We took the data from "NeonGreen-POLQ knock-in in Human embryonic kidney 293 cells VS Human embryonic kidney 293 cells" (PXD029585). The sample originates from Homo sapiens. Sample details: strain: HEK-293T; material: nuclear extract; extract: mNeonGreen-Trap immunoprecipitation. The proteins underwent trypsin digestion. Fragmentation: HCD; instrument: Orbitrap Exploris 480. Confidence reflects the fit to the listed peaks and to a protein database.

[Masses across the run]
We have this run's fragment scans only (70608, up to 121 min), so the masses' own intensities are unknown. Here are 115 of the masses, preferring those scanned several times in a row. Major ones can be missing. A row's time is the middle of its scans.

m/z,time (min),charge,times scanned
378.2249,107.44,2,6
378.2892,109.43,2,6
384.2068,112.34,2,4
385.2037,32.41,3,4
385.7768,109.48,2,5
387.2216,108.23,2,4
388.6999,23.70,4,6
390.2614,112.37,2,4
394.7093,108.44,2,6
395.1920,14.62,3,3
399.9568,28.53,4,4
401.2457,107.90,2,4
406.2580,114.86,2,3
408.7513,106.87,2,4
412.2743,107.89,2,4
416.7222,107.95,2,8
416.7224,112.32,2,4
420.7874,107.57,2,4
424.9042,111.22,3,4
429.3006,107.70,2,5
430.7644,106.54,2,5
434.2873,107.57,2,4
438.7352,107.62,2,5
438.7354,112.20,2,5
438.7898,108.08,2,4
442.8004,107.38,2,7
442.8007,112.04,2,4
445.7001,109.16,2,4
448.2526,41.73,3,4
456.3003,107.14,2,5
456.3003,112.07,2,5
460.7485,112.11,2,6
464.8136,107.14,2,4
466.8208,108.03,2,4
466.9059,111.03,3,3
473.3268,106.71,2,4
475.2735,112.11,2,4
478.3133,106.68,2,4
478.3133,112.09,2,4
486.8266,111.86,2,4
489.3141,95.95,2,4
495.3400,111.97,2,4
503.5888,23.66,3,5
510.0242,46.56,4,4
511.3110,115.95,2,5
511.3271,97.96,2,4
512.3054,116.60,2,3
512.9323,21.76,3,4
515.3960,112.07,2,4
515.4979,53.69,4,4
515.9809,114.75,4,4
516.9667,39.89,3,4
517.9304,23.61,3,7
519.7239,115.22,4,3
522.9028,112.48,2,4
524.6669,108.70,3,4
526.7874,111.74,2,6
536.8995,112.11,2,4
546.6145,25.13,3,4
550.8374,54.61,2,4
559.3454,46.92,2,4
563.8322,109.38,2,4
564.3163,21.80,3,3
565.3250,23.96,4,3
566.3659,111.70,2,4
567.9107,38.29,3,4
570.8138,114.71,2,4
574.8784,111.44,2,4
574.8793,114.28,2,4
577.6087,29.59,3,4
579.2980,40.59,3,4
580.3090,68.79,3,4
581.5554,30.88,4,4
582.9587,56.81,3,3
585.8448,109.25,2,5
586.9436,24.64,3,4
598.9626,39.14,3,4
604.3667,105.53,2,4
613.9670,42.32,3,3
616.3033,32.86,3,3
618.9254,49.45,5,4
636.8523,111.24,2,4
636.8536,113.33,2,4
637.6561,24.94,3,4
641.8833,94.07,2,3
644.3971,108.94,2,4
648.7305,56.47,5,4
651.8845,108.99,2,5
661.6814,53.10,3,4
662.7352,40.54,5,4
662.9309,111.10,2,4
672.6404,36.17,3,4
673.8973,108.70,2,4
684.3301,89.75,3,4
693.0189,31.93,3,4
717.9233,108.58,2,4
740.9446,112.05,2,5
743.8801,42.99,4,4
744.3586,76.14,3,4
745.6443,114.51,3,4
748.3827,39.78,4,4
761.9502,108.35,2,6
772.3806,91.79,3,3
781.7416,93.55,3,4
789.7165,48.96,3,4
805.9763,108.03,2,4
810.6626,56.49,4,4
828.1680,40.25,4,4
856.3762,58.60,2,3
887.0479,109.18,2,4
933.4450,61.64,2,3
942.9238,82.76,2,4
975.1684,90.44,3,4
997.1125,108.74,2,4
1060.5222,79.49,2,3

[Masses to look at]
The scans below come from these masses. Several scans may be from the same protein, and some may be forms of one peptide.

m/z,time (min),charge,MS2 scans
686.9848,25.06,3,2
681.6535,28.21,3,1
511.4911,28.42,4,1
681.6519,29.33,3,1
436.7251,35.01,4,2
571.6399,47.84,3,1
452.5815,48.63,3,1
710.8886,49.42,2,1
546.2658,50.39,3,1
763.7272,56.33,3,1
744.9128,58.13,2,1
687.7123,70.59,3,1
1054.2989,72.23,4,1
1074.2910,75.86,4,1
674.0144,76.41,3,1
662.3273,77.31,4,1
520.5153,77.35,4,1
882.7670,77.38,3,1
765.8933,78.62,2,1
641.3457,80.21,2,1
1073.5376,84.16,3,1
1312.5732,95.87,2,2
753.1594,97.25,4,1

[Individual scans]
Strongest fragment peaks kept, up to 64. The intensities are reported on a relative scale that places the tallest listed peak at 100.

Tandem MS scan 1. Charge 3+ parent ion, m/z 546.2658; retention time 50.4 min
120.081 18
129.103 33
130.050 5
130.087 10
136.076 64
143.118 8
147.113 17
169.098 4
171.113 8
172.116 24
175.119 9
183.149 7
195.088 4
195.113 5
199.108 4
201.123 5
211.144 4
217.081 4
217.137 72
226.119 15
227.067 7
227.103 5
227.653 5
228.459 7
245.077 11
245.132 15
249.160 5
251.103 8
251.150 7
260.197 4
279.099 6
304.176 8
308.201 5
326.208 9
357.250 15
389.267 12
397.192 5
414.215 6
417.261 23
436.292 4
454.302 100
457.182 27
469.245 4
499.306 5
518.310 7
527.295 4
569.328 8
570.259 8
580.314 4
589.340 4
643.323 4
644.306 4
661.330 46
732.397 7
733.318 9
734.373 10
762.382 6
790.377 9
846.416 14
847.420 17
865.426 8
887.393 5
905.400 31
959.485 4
Peak assignments: {"y1 +K": 147.113, "y2 +I": 260.197, "y3 +P": 357.250, "y4 +P": 454.302, "y4 2+": 227.653, "y5 +D": 569.328, "y6 +Y": 732.397, "y7 +D": 847.420, "b2 +RF": 304.176, "b3 +I": 417.261, "b5 +ED": 661.330, "b6 +E": 790.377, "b7 +D": 905.400, "y1-H2O": 129.103, "y1-NH3": 130.087, "y4-H2O": 436.292, "b5-H2O": 643.323, "b5-NH3": 644.306, "b7-H2O": 887.393, "a3": 389.267, "a6": 762.382, "int PI-CO": 183.149, "int PP": 195.113, "int PI": 211.144, "int ED-CO": 217.081, "int ED-H2O": 227.067, "int ED": 245.077, "int DY-CO": 251.103, "int DY": 279.099, "imm. F": 120.081, "imm. Y": 136.076}
Match: RFIEDEDYDPPIK
Estimated confidence: 0.99

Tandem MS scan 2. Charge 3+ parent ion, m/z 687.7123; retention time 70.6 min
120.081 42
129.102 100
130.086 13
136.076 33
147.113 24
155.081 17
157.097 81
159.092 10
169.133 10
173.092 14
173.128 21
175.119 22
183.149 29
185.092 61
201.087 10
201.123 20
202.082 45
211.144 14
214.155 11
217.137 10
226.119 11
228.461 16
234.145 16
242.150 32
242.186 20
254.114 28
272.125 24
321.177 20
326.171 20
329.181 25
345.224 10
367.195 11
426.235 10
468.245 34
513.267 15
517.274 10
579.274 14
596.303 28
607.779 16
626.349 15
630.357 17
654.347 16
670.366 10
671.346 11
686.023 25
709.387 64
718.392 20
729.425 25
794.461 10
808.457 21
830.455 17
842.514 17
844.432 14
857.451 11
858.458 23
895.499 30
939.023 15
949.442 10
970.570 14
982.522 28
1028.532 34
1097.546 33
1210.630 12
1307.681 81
Peak assignments: {"y1 +K": 147.113, "y2 +S": 234.145, "y3 +S": 321.177, "y4 +F": 468.245, "y5 +Q": 596.303, "y6 +L": 709.387, "y7 +V": 808.457, "y9 +SS": 982.522, "y10 +D": 1097.546, "y11 +L": 1210.630, "y12 +P": 1307.681, "y12 2+": 654.347, "y13 2+ +K": 718.392, "y17 2+": 939.023, "b2 +SP": 185.092, "b3 +S": 272.125, "b5 +LQ": 513.267, "b6 +L": 626.349, "y1-H2O": 129.102, "y1-NH3": 130.086, "y5-NH3": 579.274, "y15-NH3 2+": 830.455, "b3-H2O": 254.114, "b4-H2O": 367.195, "a2": 157.097, "int SL-CO": 173.128, "int PL-CO": 183.149, "int SL": 201.123, "int PL": 211.144, "int LQ-CO": 214.155, "int LQ": 242.150, "int LK": 242.186, "int PLD": 326.171, "int SLQ": 329.181, "int PSLQ": 426.235, "imm. F": 120.081}
Match: SPSLQLKPLDSSVLQFSSK
Estimated confidence: 0.99

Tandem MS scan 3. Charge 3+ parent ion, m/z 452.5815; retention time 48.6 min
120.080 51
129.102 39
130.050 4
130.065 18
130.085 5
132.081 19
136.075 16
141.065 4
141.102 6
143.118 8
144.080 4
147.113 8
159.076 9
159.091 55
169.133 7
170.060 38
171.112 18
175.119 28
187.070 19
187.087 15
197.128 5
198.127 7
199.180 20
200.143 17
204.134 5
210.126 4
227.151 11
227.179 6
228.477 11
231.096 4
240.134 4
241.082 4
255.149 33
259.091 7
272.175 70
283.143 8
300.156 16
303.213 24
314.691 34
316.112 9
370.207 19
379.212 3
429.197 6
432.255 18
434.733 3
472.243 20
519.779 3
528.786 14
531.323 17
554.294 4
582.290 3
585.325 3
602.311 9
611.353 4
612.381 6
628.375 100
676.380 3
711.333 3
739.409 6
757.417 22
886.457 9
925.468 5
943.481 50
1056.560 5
Peak assignments: {"y1 +R": 175.119, "y2 +K": 303.213, "y3 +E": 432.255, "y4 +V": 531.323, "y5 +P": 628.375, "y5 2+": 314.691, "y6 +E": 757.417, "y6 2+": 379.212, "y7 +E": 886.457, "y8 +G": 943.481, "y8 2+": 472.243, "y9 +L": 1056.560, "y9 2+": 528.786, "y10 2+ +I": 585.325, "y5-NH3": 611.353, "y6-H2O": 739.409, "y6-H2O 2+": 370.207, "y7-H2O 2+": 434.733, "y8-H2O": 925.468, "y9-H2O 2+": 519.779, "a2": 272.175, "int LG-CO": 143.118, "int GE-CO": 159.076, "int PV-CO": 169.133, "int LG": 171.112, "int GE": 187.070, "int PV": 197.128, "int EE-CO": 231.096, "int EE-H2O": 241.082, "int EE": 259.091, "int LGE": 300.156, "int GEE": 316.112, "int LGEE": 429.197, "imm. W": 159.091}
Match: WILGEEPVEKR
Estimated confidence: 0.99

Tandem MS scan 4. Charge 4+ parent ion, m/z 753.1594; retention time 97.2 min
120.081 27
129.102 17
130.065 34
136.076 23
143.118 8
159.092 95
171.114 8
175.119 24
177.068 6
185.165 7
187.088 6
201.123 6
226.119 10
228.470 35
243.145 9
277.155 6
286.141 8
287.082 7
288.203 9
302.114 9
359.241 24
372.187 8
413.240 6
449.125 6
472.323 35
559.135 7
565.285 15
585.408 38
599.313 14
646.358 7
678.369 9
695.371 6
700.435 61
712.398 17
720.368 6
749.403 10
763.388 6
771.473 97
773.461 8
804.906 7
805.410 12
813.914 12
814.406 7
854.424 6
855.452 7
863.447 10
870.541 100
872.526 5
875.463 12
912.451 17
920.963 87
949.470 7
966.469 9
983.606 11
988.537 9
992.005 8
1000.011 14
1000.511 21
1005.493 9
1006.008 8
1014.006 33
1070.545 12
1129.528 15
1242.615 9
Peak assignments: {"y1 +R": 175.119, "y2 +I": 288.203, "y3 +A": 359.241, "y4 +L": 472.323, "y5 +I": 585.408, "y6 +D": 700.435, "y7 +A": 771.473, "y8 +V": 870.541, "b2 +NK": 243.145, "b3 +E": 372.187, "b5 +NI": 599.313, "b6 +I": 712.398, "b7 +Y": 875.463, "b8 +L": 988.537, "b13 2+": 763.388, "b14 2+ +T": 813.914, "b15 2+ +V": 863.447, "b16 2+ +D": 920.963, "b17 2+ +W": 1014.006, "b18 2+ +I": 1070.545, "b2-NH3": 226.119, "b6-NH3": 695.371, "b14-H2O 2+": 804.906, "b16-NH3 2+": 912.451, "b17-NH3 2+": 1005.493, "int VA-CO": 143.118, "int VA": 171.114, "int TV": 201.123, "int IY": 277.155, "int VAD": 286.141, "int DW": 302.114, "int ADIL": 413.240, "imm. Y": 136.076, "imm. W": 159.092, "b14-H2O 2+ isotope": 805.410}
Match: NKENIIYLANHQSTVDWIVADILAIR
Estimated confidence: 0.99

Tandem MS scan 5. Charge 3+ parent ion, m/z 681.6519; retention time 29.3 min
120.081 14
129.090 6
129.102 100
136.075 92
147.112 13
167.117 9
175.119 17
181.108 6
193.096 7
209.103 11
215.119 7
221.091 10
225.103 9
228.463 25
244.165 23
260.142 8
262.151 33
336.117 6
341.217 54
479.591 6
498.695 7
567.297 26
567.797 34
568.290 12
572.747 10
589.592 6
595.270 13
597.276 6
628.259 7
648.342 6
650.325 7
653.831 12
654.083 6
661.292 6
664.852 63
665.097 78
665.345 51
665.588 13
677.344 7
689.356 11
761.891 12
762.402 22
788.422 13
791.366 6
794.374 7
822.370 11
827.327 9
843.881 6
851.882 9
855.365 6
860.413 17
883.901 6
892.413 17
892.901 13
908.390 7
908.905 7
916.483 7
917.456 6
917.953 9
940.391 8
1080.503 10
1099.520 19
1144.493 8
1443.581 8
Peak assignments: {"y1 +K": 147.112, "y2 +P": 244.165, "y3 +P": 341.217, "y6 +FSN": 689.356, "y7 +V": 788.422, "y8 +Q": 916.483, "y14 2+": 843.881, "y15 2+ +P": 892.413, "y15 3+": 595.270, "b2 +KM": 260.142, "b10 2+": 628.259, "b14 2+": 851.882, "y1-H2O": 129.102, "y15-NH3 2+": 883.901, "b16-NH3 2+": 940.391, "imm. F": 120.081}
Match: KMPM(+15.99)ENENHQVFSNPPK
Estimated confidence: 0.99
Probably mixed in: YGDGGSSFQSTTGHCVHM(+15.99)R/3 at m/z 681.62, with y1 175.119, b2 221.091, b3 336.117, y5 661.292, y7 855.365, y10 1144.493

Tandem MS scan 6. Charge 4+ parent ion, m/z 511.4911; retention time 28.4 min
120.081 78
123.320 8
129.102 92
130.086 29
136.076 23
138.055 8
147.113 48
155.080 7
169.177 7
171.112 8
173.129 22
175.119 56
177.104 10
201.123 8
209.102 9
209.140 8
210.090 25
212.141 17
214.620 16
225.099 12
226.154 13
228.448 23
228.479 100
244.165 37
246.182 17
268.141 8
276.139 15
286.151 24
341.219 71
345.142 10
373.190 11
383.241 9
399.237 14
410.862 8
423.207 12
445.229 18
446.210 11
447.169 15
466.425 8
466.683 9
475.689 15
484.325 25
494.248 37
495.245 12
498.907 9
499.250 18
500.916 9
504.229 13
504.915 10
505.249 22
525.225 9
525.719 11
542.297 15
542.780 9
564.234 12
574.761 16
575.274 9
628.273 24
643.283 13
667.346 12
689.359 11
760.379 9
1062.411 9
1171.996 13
The same neutral mass as scan 5, at another charge. A modification may sit on another residue here, which would move the fragments between the two sites. Recurring here: that scan's b10 2+, y1, y2, y3 and y6.
Peak assignments: {"y1 +K": 147.113, "y2 +P": 244.165, "y3 +P": 341.219, "y3 2+": 171.112, "y5 +SN": 542.297, "y6 +F": 689.359, "b2 +KM(+15.99)": 276.139, "b3 +P": 373.190, "b4 +M": 504.229, "b9 2+": 564.234, "b10 2+ +Q": 628.273, "y1-H2O": 129.102, "y1-NH3": 130.086, "y2-H2O": 226.154, "b2-CH4SO": 212.141, "imm. F": 120.081}
Match: KM(+15.99)PMENENHQVFSNPPK
Estimated confidence: 0.98

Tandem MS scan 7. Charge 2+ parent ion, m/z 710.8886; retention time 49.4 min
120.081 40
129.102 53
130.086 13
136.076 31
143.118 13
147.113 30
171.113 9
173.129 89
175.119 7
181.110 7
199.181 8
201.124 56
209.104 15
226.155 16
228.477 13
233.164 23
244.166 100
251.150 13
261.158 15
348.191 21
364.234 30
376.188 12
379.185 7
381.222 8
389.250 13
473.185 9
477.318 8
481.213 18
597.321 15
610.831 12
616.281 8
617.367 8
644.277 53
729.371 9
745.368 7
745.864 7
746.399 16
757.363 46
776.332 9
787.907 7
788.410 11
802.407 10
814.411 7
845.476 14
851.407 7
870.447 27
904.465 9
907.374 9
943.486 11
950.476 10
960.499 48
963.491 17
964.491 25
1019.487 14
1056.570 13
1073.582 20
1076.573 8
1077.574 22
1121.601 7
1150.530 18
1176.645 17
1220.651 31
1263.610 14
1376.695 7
Peak assignments: {"y1 +K": 147.113, "y2 +N": 261.158, "y3 +K": 389.250, "y5 +EV": 617.367, "y6 +E": 746.399, "y7 +V": 845.476, "y8 +D": 960.499, "y9 +I": 1073.582, "y10 +F": 1220.651, "y10 2+": 610.831, "b2 +TV": 201.124, "b3 +F": 348.191, "y1-H2O": 129.102, "y1-NH3": 130.086, "y6-NH3": 729.371, "a2": 173.129, "int FID": 376.188, "int DVEE": 473.185, "imm. F": 120.081}
Match: TVFIDVEEVKNK
Estimated confidence: 0.99
Probably mixed in: HATGNYIIIMDADLSHHPK/3 at m/z 711.69, with b2 209.104, y2 244.166, y3 381.222, b5 481.213, b6 644.277, b7 757.363, b8 870.447, y8 904.465, y9 1019.487, y10 1150.530, y11 1263.610, y12 1376.695

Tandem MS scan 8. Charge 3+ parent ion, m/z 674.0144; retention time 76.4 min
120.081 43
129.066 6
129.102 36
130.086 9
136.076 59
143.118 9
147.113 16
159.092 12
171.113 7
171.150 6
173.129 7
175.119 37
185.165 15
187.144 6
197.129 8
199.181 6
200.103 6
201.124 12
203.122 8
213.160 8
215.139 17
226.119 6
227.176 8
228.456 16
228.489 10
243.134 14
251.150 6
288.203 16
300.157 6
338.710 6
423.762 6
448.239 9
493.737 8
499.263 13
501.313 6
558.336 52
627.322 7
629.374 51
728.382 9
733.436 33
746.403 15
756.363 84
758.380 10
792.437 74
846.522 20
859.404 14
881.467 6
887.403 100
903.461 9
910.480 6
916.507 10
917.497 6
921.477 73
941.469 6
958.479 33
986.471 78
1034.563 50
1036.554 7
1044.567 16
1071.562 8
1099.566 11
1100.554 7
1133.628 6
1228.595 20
Peak assignments: {"y1 +R": 175.119, "y2 +I": 288.203, "y4 +NV": 501.313, "y5 +G": 558.336, "y6 +A": 629.374, "y7 +Y": 792.437, "y8 +E": 921.477, "y9 +I": 1034.563, "y10 +V": 1133.628, "b4": 499.263, "b6 +AG": 627.322, "b7 +E": 756.363, "b8 +M": 887.403, "b9 +V": 986.471, "b9 2+": 493.737, "b10 +I": 1099.566, "b11 +E": 1228.595, "y8-H2O": 903.461, "a8": 859.404, "a9": 958.479, "a10": 1071.562, "int AG": 129.066, "int VI-CO": 185.165, "int VI": 213.160, "int IE-CO": 215.139, "int IE": 243.134, "int IDA": 300.157, "imm. Y": 136.076}
Match: RNIDAGEMVIEYAGNVIR
Estimated confidence: 0.99

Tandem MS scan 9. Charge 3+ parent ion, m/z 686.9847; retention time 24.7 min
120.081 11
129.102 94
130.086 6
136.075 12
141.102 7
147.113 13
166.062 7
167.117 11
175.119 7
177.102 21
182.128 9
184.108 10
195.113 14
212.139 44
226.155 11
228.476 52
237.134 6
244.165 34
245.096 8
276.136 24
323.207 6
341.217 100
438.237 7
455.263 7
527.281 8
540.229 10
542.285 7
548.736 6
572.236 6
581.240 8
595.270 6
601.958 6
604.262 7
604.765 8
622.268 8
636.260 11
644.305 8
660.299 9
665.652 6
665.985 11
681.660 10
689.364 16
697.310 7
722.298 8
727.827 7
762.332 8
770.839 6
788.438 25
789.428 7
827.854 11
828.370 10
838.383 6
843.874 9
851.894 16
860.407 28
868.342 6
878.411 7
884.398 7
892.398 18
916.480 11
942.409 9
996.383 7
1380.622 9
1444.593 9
Relative to scan 6, the neutral mass is about 16.00 Da heavier. Recurring here: that scan's b2, y1, y2, y3, y5 and y6. Shifted by that mass, divided by the ion's charge: scan 6's b9 2+ to 572.236, b10 2+ to 636.260.
Peak assignments: {"y1 +K": 147.113, "y2 +P": 244.165, "y3 +P": 341.217, "y4 +N": 455.263, "y5 +S": 542.285, "y6 +F": 689.364, "y7 +V": 788.438, "y8 +Q": 916.480, "y9 2+ +H": 527.281, "y14 2+": 843.874, "y15 2+ +P": 892.398, "y15 3+": 595.270, "b2 +KM(+15.99)": 276.136, "b9 2+": 572.236, "b10 2+ +Q": 636.260, "y1-H2O": 129.102, "y1-NH3": 130.086, "y2-H2O": 226.155, "y3-H2O": 323.207, "y4-NH3": 438.237, "y15-CH4SO 2+": 860.407, "b2-CH4SO": 212.139, "precursor-CH4SO 3+": 665.652, "imm. F": 120.081, "precursor-CH4SO 3+ isotope": 665.985}
Match: KM(+15.99)PM(+15.99)ENENHQVFSNPPK
Estimated confidence: 0.99

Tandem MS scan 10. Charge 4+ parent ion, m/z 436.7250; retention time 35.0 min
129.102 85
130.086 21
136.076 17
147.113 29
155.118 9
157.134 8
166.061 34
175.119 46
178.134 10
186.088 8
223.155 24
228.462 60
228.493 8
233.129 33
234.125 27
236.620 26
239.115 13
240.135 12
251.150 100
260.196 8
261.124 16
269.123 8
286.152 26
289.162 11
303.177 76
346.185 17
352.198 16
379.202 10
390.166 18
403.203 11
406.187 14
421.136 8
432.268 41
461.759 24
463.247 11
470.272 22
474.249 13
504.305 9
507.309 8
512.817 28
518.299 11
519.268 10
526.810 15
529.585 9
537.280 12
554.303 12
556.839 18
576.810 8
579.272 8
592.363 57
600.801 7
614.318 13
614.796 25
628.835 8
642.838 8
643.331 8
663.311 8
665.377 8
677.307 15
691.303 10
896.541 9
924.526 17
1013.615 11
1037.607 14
Peak assignments: {"y1 +R": 175.119, "y3 +GG": 289.162, "y4 +G": 346.185, "y5 +G": 403.203, "b11 2+": 614.318, "b12 2+ +G": 642.838, "b10-H2O 2+": 576.810}
Match: WRFPARPGTTGGGGGGGR
Estimated confidence: 0.90

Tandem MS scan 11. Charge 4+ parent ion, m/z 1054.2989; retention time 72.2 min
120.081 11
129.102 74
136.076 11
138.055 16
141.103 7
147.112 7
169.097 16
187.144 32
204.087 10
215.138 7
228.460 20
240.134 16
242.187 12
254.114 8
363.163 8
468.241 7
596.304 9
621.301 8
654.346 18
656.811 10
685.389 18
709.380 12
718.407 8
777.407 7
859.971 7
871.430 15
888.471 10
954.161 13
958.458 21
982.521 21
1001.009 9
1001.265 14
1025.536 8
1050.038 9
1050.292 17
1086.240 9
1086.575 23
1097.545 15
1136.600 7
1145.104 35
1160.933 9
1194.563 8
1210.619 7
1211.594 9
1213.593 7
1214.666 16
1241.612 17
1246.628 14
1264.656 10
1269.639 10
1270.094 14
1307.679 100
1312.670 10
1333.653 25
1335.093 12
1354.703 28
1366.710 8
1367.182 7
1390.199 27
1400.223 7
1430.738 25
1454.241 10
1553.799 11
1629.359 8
Against scan 2, this peptide measures about 2153.05 Da heavier. Recurring here: that scan's y4, y5, y6, y9, y10, y11, y12 and y12 2+.
Peak assignments: {"y1 +K": 147.112, "y4 +FSS": 468.241, "y5 +Q": 596.304, "y6 +L": 709.380, "y9 +SSV": 982.521, "y10 +D": 1097.545, "y11 +L": 1210.619, "y12 +P": 1307.679, "y12 2+": 654.346, "y27 2+": 1430.738, "y27 3+": 954.161, "y31 3+": 1086.240, "y33 3+ +HS": 1160.933, "b2 +TI": 215.138, "b8": 871.430, "b9 +S": 958.458, "b12 +PSV": 1241.612, "b12 2+": 621.301, "b13 +L": 1354.703, "b25 2+": 1269.639, "b26 2+ +Q": 1333.653, "b27 2+ +L": 1390.199, "b28 2+ +K": 1454.241, "y1-H2O": 129.102, "a2": 187.144, "precursor-NH3 4+": 1050.038, "int LK": 242.187, "int QFS": 363.163, "imm. F": 120.081, "imm. Y": 136.076, "precursor-NH3 4+ isotope": 1050.292, "y31 3+ isotope": 1086.575}
Match: TIGYEGIHSPSVLPSGGEESRSPSLQLKPLDSSVLQFSSK
Estimated confidence: 0.90

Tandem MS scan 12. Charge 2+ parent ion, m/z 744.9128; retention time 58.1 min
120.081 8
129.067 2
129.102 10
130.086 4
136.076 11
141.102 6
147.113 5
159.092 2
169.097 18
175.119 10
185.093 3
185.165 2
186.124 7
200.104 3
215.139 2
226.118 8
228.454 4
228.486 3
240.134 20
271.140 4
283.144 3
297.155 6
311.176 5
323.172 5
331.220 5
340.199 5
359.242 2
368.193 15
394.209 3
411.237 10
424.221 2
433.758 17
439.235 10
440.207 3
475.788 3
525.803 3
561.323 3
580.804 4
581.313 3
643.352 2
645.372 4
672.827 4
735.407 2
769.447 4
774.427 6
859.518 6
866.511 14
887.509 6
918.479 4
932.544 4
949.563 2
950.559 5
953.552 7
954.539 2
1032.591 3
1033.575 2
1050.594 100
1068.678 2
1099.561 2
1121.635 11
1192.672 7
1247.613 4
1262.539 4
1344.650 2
Peak assignments: {"y1 +R": 175.119, "y3 +LA": 359.242, "y7": 769.447, "y8 +P": 866.511, "y8 2+": 433.758, "y9 +S": 953.552, "y10 +P": 1050.594, "y10 2+": 525.803, "y11 +A": 1121.635, "y11 2+": 561.323, "y12 +A": 1192.672, "y13 2+ +P": 645.372, "b2 +AG": 129.067, "b3 +A": 200.104, "b4 +P": 297.155, "b5 +A": 368.193, "b6 +A": 439.235, "y10-H2O": 1032.591, "y10-NH3": 1033.575, "a5": 340.199, "a6": 411.237, "int AP-CO": 141.102, "int AP": 169.097, "int PS": 185.093, "int GAP": 226.118, "int APA": 240.134, "int PAAPS": 424.221}
Match: AGAPAAPSPPALELAR
Estimated confidence: 0.99

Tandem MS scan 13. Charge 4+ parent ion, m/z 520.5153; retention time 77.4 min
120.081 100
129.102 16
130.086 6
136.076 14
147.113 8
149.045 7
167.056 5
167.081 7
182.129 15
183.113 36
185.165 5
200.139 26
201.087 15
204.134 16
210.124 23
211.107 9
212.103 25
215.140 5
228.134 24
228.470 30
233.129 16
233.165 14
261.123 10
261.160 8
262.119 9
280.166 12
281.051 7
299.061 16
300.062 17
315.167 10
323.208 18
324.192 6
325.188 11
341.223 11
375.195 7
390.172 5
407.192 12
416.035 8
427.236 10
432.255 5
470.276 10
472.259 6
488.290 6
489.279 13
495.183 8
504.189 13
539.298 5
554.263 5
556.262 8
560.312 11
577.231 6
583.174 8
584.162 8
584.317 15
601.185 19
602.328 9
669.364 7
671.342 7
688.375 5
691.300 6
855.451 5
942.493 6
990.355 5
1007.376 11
Peak assignments: {"y5 2+": 280.166, "y6 +E": 688.375, "y4-NH3 2+": 228.134, "y6-NH3": 671.342}
Match: QAAKPPDLNPETEESIPSR
Estimated confidence: 0.60

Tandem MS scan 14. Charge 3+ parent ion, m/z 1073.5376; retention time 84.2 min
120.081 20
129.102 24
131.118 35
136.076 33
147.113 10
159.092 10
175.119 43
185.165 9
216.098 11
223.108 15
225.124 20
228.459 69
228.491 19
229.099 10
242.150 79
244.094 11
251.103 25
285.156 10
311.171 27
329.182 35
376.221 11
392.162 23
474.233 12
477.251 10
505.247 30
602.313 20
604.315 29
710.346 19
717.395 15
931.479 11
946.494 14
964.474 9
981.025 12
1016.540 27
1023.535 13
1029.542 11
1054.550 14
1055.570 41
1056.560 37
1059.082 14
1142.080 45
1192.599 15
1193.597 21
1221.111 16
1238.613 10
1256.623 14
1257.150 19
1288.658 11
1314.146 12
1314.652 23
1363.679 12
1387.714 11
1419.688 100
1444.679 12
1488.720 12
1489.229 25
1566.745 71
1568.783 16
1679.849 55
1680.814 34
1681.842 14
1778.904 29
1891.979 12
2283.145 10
Peak assignments: {"y1 +K": 147.113, "y3 +QT": 376.221, "y5 +PE": 602.313, "y10": 1193.597, "y12 +PE": 1419.688, "y12 2+": 710.346, "y13 +F": 1566.745, "y14 +I": 1679.849, "y15 +V": 1778.904, "y16 +L": 1891.979, "y16 2+": 946.494, "y19 +PMY": 2283.145, "y19 2+": 1142.080, "y20 2+ +T": 1192.599, "y21 2+ +G": 1221.111, "y22 2+ +A": 1256.623, "y23 2+ +D": 1314.146, "y24 2+ +V": 1363.679, "y26 2+ +SY": 1488.720, "b2 +LQ": 242.150, "b3 +S": 329.182, "y1-H2O": 129.102, "b2-NH3": 225.124, "b3-H2O": 311.171, "b4-H2O": 474.233, "int QS": 216.098, "int SY-CO": 223.108, "int PM": 229.099, "int DAG": 244.094, "int SY": 251.103, "int PMY": 392.162, "int PMYL": 505.247, "int PMYLV": 604.315, "int PMYLVI": 717.395, "imm. F": 120.081, "imm. Y": 136.076, "y23 2+ isotope": 1314.652, "y26 2+ isotope": 1489.229}
Match: LQSYVDAGTPMYLVIFPEGTRYNPEQTK at M+1
Estimated confidence: 0.99

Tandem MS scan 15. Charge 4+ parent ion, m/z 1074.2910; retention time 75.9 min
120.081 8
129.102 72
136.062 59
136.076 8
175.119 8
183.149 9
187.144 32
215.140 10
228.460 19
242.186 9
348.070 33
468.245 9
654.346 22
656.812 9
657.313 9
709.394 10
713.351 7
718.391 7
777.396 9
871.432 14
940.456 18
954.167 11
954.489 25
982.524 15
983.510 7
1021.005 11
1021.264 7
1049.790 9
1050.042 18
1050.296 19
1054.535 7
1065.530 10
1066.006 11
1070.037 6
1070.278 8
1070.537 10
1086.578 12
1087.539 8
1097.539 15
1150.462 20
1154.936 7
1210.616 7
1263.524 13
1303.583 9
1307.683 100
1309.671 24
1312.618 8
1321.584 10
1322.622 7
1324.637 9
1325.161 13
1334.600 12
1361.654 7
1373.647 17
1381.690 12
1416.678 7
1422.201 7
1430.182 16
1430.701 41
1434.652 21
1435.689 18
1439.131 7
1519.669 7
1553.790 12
Compared with scan 11, this peptide measures about 79.97 Da heavier. Recurring here: scan 11's y4, y6, y9, y10, y11, y12, y12 2+ and y27 3+. Moved by the same mass, divided by the ion's charge: scan 11's b12 to 1321.584, b13 to 1434.652, b26 2+ to 1373.647, b27 2+ to 1430.182.
Peak assignments: {"y4": 468.245, "y6 +LQ": 709.394, "y9 +SSV": 982.524, "y10 +D": 1097.539, "y11 +L": 1210.616, "y12 +P": 1307.683, "y12 2+": 654.346, "y13 2+ +K": 718.391, "y27 3+": 954.167, "b2 +TI": 215.140, "b8": 871.432, "b12": 1321.584, "b13 +L": 1434.652, "b26 2+": 1373.647, "b27 2+ +L": 1430.182, "y1-H2O": 129.102, "y27-NH3 2+": 1422.201, "b9-H3PO4": 940.456, "b12-H2O": 1303.583, "b13-H2O": 1416.678, "b26-H3PO4 2+": 1324.637, "a2": 187.144, "precursor-H3PO4 4+": 1049.790, "precursor-NH3 4+": 1070.037, "imm. F": 120.081, "imm. Y": 136.076, "precursor-H3PO4 4+ isotope": 1050.042, "precursor-H3PO4 4+ 2nd isotope": 1050.296, "precursor-NH3 4+ isotope": 1070.278, "precursor-NH3 4+ 2nd isotope": 1070.537}
Match: TIGYEGIHS(+79.97)PSVLPSGGEESRSPSLQLKPLDSSVLQFSSK
Estimated confidence: 0.80

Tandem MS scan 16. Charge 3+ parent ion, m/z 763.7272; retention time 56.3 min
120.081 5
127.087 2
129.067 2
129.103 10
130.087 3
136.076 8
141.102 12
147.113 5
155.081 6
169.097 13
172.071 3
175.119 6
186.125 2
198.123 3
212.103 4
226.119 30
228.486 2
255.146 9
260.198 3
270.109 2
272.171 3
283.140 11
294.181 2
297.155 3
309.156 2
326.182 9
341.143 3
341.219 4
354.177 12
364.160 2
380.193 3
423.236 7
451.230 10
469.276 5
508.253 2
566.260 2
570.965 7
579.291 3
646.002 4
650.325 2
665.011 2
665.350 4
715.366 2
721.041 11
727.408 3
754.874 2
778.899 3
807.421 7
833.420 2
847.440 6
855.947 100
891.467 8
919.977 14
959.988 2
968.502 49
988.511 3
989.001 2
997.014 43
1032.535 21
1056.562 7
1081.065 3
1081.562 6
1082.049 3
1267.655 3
Peak assignments: {"y1 +R": 175.119, "y8 2+": 423.236, "y11 +PGG": 1056.562, "y15 2+": 727.408, "y17 2+ +GC": 807.421, "y18 2+ +P": 855.947, "y19 2+ +A": 891.467, "y20 2+ +G": 919.977, "y21 2+ +P": 968.502, "y22 2+ +G": 997.014, "y23 2+ +A": 1032.535, "y24 2+ +P": 1081.065, "y24 3+": 721.041, "b2 +GA": 129.067, "b3 +P": 226.119, "b4 +A": 297.155, "b5 +G": 354.177, "b6 +P": 451.230, "b7 +G": 508.253, "b8 +A": 579.291, "y18-NH3 2+": 847.440, "y21-NH3 2+": 959.988, "y22-NH3 2+": 988.511, "a3": 198.123, "a5": 326.182, "int GP-CO": 127.087, "int AP-CO": 141.102, "int GP": 155.081, "int AP": 169.097, "int GGG": 172.071, "int GPG": 212.103, "int GPQ": 283.140, "int PAGPG": 380.193, "imm. F": 120.081, "y24 2+ isotope": 1081.562}
Match: GAPAGPGAPGCGLARPGGGPQAFGIR
Estimated confidence: 0.99

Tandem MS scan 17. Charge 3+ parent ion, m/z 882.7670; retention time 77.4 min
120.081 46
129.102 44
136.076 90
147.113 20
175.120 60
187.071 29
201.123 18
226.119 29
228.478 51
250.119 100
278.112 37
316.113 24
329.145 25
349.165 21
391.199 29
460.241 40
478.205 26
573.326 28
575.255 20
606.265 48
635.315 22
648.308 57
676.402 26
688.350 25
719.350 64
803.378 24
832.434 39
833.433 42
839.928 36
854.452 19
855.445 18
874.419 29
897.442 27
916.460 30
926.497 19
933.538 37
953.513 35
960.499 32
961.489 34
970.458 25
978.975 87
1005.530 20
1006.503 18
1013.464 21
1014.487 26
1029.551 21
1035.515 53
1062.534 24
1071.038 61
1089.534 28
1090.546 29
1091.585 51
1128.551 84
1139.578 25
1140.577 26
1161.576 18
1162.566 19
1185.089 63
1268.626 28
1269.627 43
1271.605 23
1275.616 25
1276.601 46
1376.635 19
Peak assignments: {"y1 +R": 175.120, "y5": 573.326, "y6 +D": 688.350, "y7 +D": 803.378, "y15 2+": 839.928, "y16 2+ +D": 897.442, "y17 2+ +Y": 978.975, "y18 2+ +I": 1035.515, "y19 2+ +A": 1071.038, "y20 2+ +D": 1128.551, "y21 2+ +L": 1185.089, "b2 +NY": 278.112, "b3 +L": 391.199, "y17-NH3 2+": 970.458, "y19-NH3 2+": 1062.534, "a2": 250.119, "imm. Y": 136.076}
Match: NYLDAIYDVTVVYEGKDDGGQRR
Estimated confidence: 0.99

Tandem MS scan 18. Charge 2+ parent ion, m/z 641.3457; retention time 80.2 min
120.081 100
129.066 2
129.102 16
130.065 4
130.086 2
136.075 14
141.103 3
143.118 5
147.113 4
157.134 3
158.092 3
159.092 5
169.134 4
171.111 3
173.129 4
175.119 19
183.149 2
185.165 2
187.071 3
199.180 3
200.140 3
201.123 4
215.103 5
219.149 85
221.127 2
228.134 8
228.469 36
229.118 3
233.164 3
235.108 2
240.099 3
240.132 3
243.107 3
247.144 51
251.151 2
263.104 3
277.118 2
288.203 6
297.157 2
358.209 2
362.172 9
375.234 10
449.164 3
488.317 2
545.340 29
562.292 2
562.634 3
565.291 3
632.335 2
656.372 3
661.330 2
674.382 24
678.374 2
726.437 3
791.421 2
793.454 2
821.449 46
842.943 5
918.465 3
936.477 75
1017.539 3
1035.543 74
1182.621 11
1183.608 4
Peak assignments: {"y1 +R": 175.119, "y2 +L": 288.203, "y3 +S": 375.234, "y4 +I": 488.317, "y5 +G": 545.340, "y6 +E": 674.382, "y7 +F": 821.449, "y8 +D": 936.477, "y9 +V": 1035.543, "y10 +F": 1182.621, "b2 +VF": 247.144, "y1-NH3": 158.092, "y3-NH3": 358.209, "y6-H2O": 656.372, "y8-H2O": 918.465, "y9-H2O": 1017.539, "a2": 219.149, "precursor-H2O 2+": 632.335, "int GI-CO": 143.118, "int GI": 171.111, "int IS-CO": 173.129, "int EG": 187.071, "int IS": 201.123, "int VD": 215.103, "int DF-CO": 235.108, "int DF": 263.104, "int FE": 277.118, "int FVD": 362.172, "int DFEG": 449.164, "imm. F": 120.081}
Match: VFVDFEGISLR
Estimated confidence: 0.99

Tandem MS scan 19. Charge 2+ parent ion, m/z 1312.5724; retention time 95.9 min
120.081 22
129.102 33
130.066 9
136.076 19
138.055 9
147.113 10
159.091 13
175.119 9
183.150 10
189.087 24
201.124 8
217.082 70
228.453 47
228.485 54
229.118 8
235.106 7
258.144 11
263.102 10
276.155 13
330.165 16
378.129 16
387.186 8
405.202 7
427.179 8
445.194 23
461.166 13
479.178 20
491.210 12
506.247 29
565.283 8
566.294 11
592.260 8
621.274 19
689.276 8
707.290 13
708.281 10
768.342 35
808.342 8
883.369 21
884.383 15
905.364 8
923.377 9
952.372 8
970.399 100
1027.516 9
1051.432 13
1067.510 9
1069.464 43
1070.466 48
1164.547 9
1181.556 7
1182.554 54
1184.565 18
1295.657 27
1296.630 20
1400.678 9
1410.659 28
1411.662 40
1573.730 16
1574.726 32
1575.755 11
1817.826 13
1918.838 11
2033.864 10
Peak assignments: {"y1 +K": 147.113, "y2 +E": 276.155, "y3 +E": 405.202, "y4 +T": 506.247, "y5 +D": 621.274, "y6 +F": 768.342, "y7 +D": 883.369, "y8 +S": 970.399, "y9 +V": 1069.464, "y10 +L": 1182.554, "y12 +DI": 1410.659, "y13 +Y": 1573.730, "b2 +SE": 217.082, "b3 +L": 330.165, "b4 +D": 445.194, "b5 +F": 592.260, "b6 +D": 707.290, "b7 +T": 808.342, "b9 +DQ": 1051.432, "y1-H2O": 129.102, "y2-H2O": 258.144, "y3-H2O": 387.186, "y10-H2O": 1164.547, "b4-H2O": 427.179, "b6-H2O": 689.276, "b8-H2O": 905.364, "a2": 189.087, "int LD-CO": 201.124, "int LD": 229.118, "int DF-CO": 235.106, "int DF": 263.102, "int DFD": 378.129, "int DFDT": 479.178, "imm. F": 120.081, "imm. Y": 136.076, "y9 isotope": 1070.466, "y12 isotope": 1411.662}
Match: SELDFDTDQYDILVSDFDTEEK
Estimated confidence: 0.99

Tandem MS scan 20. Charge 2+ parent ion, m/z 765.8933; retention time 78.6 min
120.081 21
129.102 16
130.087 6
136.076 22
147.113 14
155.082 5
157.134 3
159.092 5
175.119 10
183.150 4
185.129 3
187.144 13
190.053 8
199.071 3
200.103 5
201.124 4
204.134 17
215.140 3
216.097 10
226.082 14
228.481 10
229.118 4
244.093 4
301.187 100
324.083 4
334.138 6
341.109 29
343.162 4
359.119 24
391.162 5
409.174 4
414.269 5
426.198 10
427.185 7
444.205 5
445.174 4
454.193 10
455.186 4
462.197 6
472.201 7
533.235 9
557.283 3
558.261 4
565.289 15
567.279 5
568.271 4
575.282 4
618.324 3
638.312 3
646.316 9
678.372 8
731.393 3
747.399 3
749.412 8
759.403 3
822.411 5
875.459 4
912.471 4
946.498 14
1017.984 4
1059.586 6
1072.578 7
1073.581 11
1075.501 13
Peak assignments: {"y1 +K": 147.113, "y2 +G": 204.134, "y3 +P": 301.187, "y4 +I": 414.269, "y7 +FDA": 747.399, "y8 +Q": 875.459, "y9 +A": 946.498, "y10 +L": 1059.586, "b2 +EN": 244.093, "b3 +D": 359.119, "b4 +L": 472.201, "y1-H2O": 129.102, "y1-NH3": 130.087, "b2-H2O": 226.082, "b3-H2O": 341.109, "b4-H2O": 454.193, "b5-H2O": 567.279, "b6-H2O": 638.312, "a2": 216.097, "int PG": 155.082, "int LA-CO": 157.134, "int LA": 185.129, "int AQ": 200.103, "int DL-CO": 201.124, "int DL": 229.118, "int FDA": 334.138, "int NDL": 343.162, "int QFD": 391.162, "int AQFD": 462.197, "imm. F": 120.081}
Match: ENDLLAQFDAIPGK
Estimated confidence: 0.99

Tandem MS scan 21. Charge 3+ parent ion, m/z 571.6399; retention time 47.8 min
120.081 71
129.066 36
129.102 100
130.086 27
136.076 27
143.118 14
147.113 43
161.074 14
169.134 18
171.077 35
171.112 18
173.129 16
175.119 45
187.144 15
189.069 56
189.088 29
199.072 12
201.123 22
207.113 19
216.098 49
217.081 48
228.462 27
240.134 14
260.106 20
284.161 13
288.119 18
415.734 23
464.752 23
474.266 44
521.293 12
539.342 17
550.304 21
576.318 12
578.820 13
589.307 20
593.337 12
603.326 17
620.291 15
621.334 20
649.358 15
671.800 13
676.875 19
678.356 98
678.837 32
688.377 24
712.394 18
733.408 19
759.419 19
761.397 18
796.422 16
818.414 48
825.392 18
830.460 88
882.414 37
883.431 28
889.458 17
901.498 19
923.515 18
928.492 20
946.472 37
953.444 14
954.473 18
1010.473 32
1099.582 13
Peak assignments: {"y1 +K": 147.113, "y6": 733.408, "y7 +P": 830.460, "y7 2+": 415.734, "y8 +A": 901.498, "y10 2+ +PT": 550.304, "y11 2+ +G": 578.820, "b2 +TN": 216.098, "y1-H2O": 129.102, "y1-NH3": 130.086, "b2-NH3": 199.072}
Match: TNLDLGPTAPSLEKEK
Estimated confidence: 0.90
Probably mixed in: MGAGM(+15.99)GFGLER/2 at m/z 571.26, with y1 175.119, b2 189.069, b3 260.106, y4 474.266, y5 621.334, y6 678.356, y7 825.392, y8 882.414, y9 953.444, y10 1010.473

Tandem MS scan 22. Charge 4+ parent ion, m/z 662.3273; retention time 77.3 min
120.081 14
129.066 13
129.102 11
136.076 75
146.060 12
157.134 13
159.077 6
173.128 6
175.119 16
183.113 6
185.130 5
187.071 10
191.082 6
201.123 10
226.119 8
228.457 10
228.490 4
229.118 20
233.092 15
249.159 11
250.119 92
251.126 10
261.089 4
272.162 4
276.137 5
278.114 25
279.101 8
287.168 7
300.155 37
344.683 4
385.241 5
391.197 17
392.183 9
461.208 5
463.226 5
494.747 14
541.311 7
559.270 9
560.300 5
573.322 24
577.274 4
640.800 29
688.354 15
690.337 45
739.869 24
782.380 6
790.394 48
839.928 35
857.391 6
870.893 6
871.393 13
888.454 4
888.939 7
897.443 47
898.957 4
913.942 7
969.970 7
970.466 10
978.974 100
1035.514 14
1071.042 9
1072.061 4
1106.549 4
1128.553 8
The same neutral mass as scan 17, at another charge and at about the same time. The peaks in common include that scan's y5, y6, y15 2+, y16 2+, y17 2+, y18 2+, y19 2+ and y20 2+.
Peak assignments: {"y1 +R": 175.119, "y5": 573.322, "y5 2+": 287.168, "y6 +D": 688.354, "y6 2+": 344.683, "y9 2+ +GKD": 494.747, "y10 2+ +E": 559.270, "y11 2+ +Y": 640.800, "y13 2+ +VV": 739.869, "y14 2+ +T": 790.394, "y15 2+ +V": 839.928, "y16 2+ +D": 897.443, "y17 2+ +Y": 978.974, "y18 2+ +I": 1035.514, "y19 2+ +A": 1071.042, "y20 2+ +D": 1128.553, "b2 +NY": 278.114, "b3 +L": 391.197, "b6 +DAI": 690.337, "y16-NH3 2+": 888.939, "y17-H2O 2+": 969.970, "b2-NH3": 261.089, "b16-NH3 2+": 913.942, "a2": 250.119, "int AI-CO": 157.134, "int DA-CO": 159.077, "int VT-CO": 173.128, "int VT-H2O": 183.113, "int AI": 185.130, "int DA": 187.071, "int VT": 201.123, "int LD": 229.118, "int LDA": 300.155, "int YLD": 392.183, "imm. Y": 136.076, "y17-H2O 2+ isotope": 970.466}
Match: NYLDAIYDVTVVYEGKDDGGQRR
Estimated confidence: 0.99

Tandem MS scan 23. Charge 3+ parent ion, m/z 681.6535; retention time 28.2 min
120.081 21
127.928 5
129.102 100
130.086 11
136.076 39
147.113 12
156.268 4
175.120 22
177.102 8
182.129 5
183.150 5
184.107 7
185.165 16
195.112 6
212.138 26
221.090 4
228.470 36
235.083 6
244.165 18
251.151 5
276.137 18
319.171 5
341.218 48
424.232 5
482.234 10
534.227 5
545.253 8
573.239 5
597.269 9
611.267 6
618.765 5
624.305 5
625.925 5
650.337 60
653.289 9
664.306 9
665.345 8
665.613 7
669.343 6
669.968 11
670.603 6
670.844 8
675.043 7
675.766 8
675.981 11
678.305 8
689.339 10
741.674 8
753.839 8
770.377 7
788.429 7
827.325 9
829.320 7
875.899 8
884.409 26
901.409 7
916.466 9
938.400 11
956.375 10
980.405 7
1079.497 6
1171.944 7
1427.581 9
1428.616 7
Same neutral mass as scan 6, at another charge and at about the same time. The peaks in common include that scan's b2, y1, y2 and y3.
Peak assignments: {"y1 +K": 147.113, "y2 +P": 244.165, "y3 +P": 341.218, "y7": 788.429, "y15 2+": 884.409, "b2 +KM(+15.99)": 276.137, "y1-H2O": 129.102, "y1-NH3": 130.086, "y15-NH3 2+": 875.899, "b2-CH4SO": 212.138, "precursor-NH3 3+": 675.981, "imm. F": 120.081}
Match: KM(+15.99)PMENENHQVFSNPPK
Estimated confidence: 0.90

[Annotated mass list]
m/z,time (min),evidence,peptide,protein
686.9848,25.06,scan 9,KM(+15.99)PM(+15.99)ENENHQVFSNPPK,MORC4
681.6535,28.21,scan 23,KM(+15.99)PMENENHQVFSNPPK,MORC4
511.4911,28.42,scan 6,KM(+15.99)PMENENHQVFSNPPK,MORC4
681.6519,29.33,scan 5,KMPM(+15.99)ENENHQVFSNPPK,MORC4
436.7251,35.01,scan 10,WRFPARPGTTGGGGGGGR,KMT2A
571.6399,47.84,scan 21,TNLDLGPTAPSLEKEK,KMT2A
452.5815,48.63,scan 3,WILGEEPVEKR,MORC4
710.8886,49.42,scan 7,TVFIDVEEVKNK,MORC4
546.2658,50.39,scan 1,RFIEDEDYDPPIK,KMT2A
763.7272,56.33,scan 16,GAPAGPGAPGCGLARPGGGPQAFGIR,MORC4
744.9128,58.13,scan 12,AGAPAAPSPPALELAR,XXYLT1
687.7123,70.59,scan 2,SPSLQLKPLDSSVLQFSSK,MORC4
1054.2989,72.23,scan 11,TIGYEGIHSPSVLPSGGEESRSPSLQLKPLDSSVLQFSSK,MORC4
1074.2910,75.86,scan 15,TIGYEGIHS(+79.97)PSVLPSGGEESRSPSLQLKPLDSSVLQFSSK (uncertain),"MORC4, if the peptide is right"
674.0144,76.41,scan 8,RNIDAGEMVIEYAGNVIR,KMT2A
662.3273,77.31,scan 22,NYLDAIYDVTVVYEGKDDGGQRR,AGPAT5
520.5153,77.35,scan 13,QAAKPPDLNPETEESIPSR (uncertain),"KMT2A, if the peptide is right"
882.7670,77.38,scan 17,NYLDAIYDVTVVYEGKDDGGQRR,AGPAT5
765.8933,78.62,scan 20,ENDLLAQFDAIPGK,MORC4
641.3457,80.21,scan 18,VFVDFEGISLR,KMT2A
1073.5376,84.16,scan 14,LQSYVDAGTPMYLVIFPEGTRYNPEQTK at M+1,AGPAT5
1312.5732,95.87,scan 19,SELDFDTDQYDILVSDFDTEEK,MORC4
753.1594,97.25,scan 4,NKENIIYLANHQSTVDWIVADILAIR,AGPAT5

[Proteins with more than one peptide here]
- Scans 1, 8, 10, 18 and 21: 5 peptides of Histone-lysine N-methyltransferase 2A (KMT2A, Q03164). These scans cover residues 7-24, 427-439, 972-987, 1997-2007 and 3847-3864 of its 3969 residues. Scan 13 may belong here too.
- Scans 2, 3, 5, 6, 7, 9, 11, 16, 19, 20 and 23: 8 peptides of MORC family CW-type zinc finger protein 4 (MORC4, Q8TE76). These scans cover residues 6-31, 70-81, 200-213, 231-252, 494-510, 524-563 and 566-576 of its 937 residues. Scan 15 may belong here too.
- Scans 4, 14, 17 and 22: 3 peptides of 1-acyl-sn-glycerol-3-phosphate acyltransferase epsilon (AGPAT5, Q9NUQ2). These scans cover residues 83-108, 156-183 and 220-242 of its 364 residues.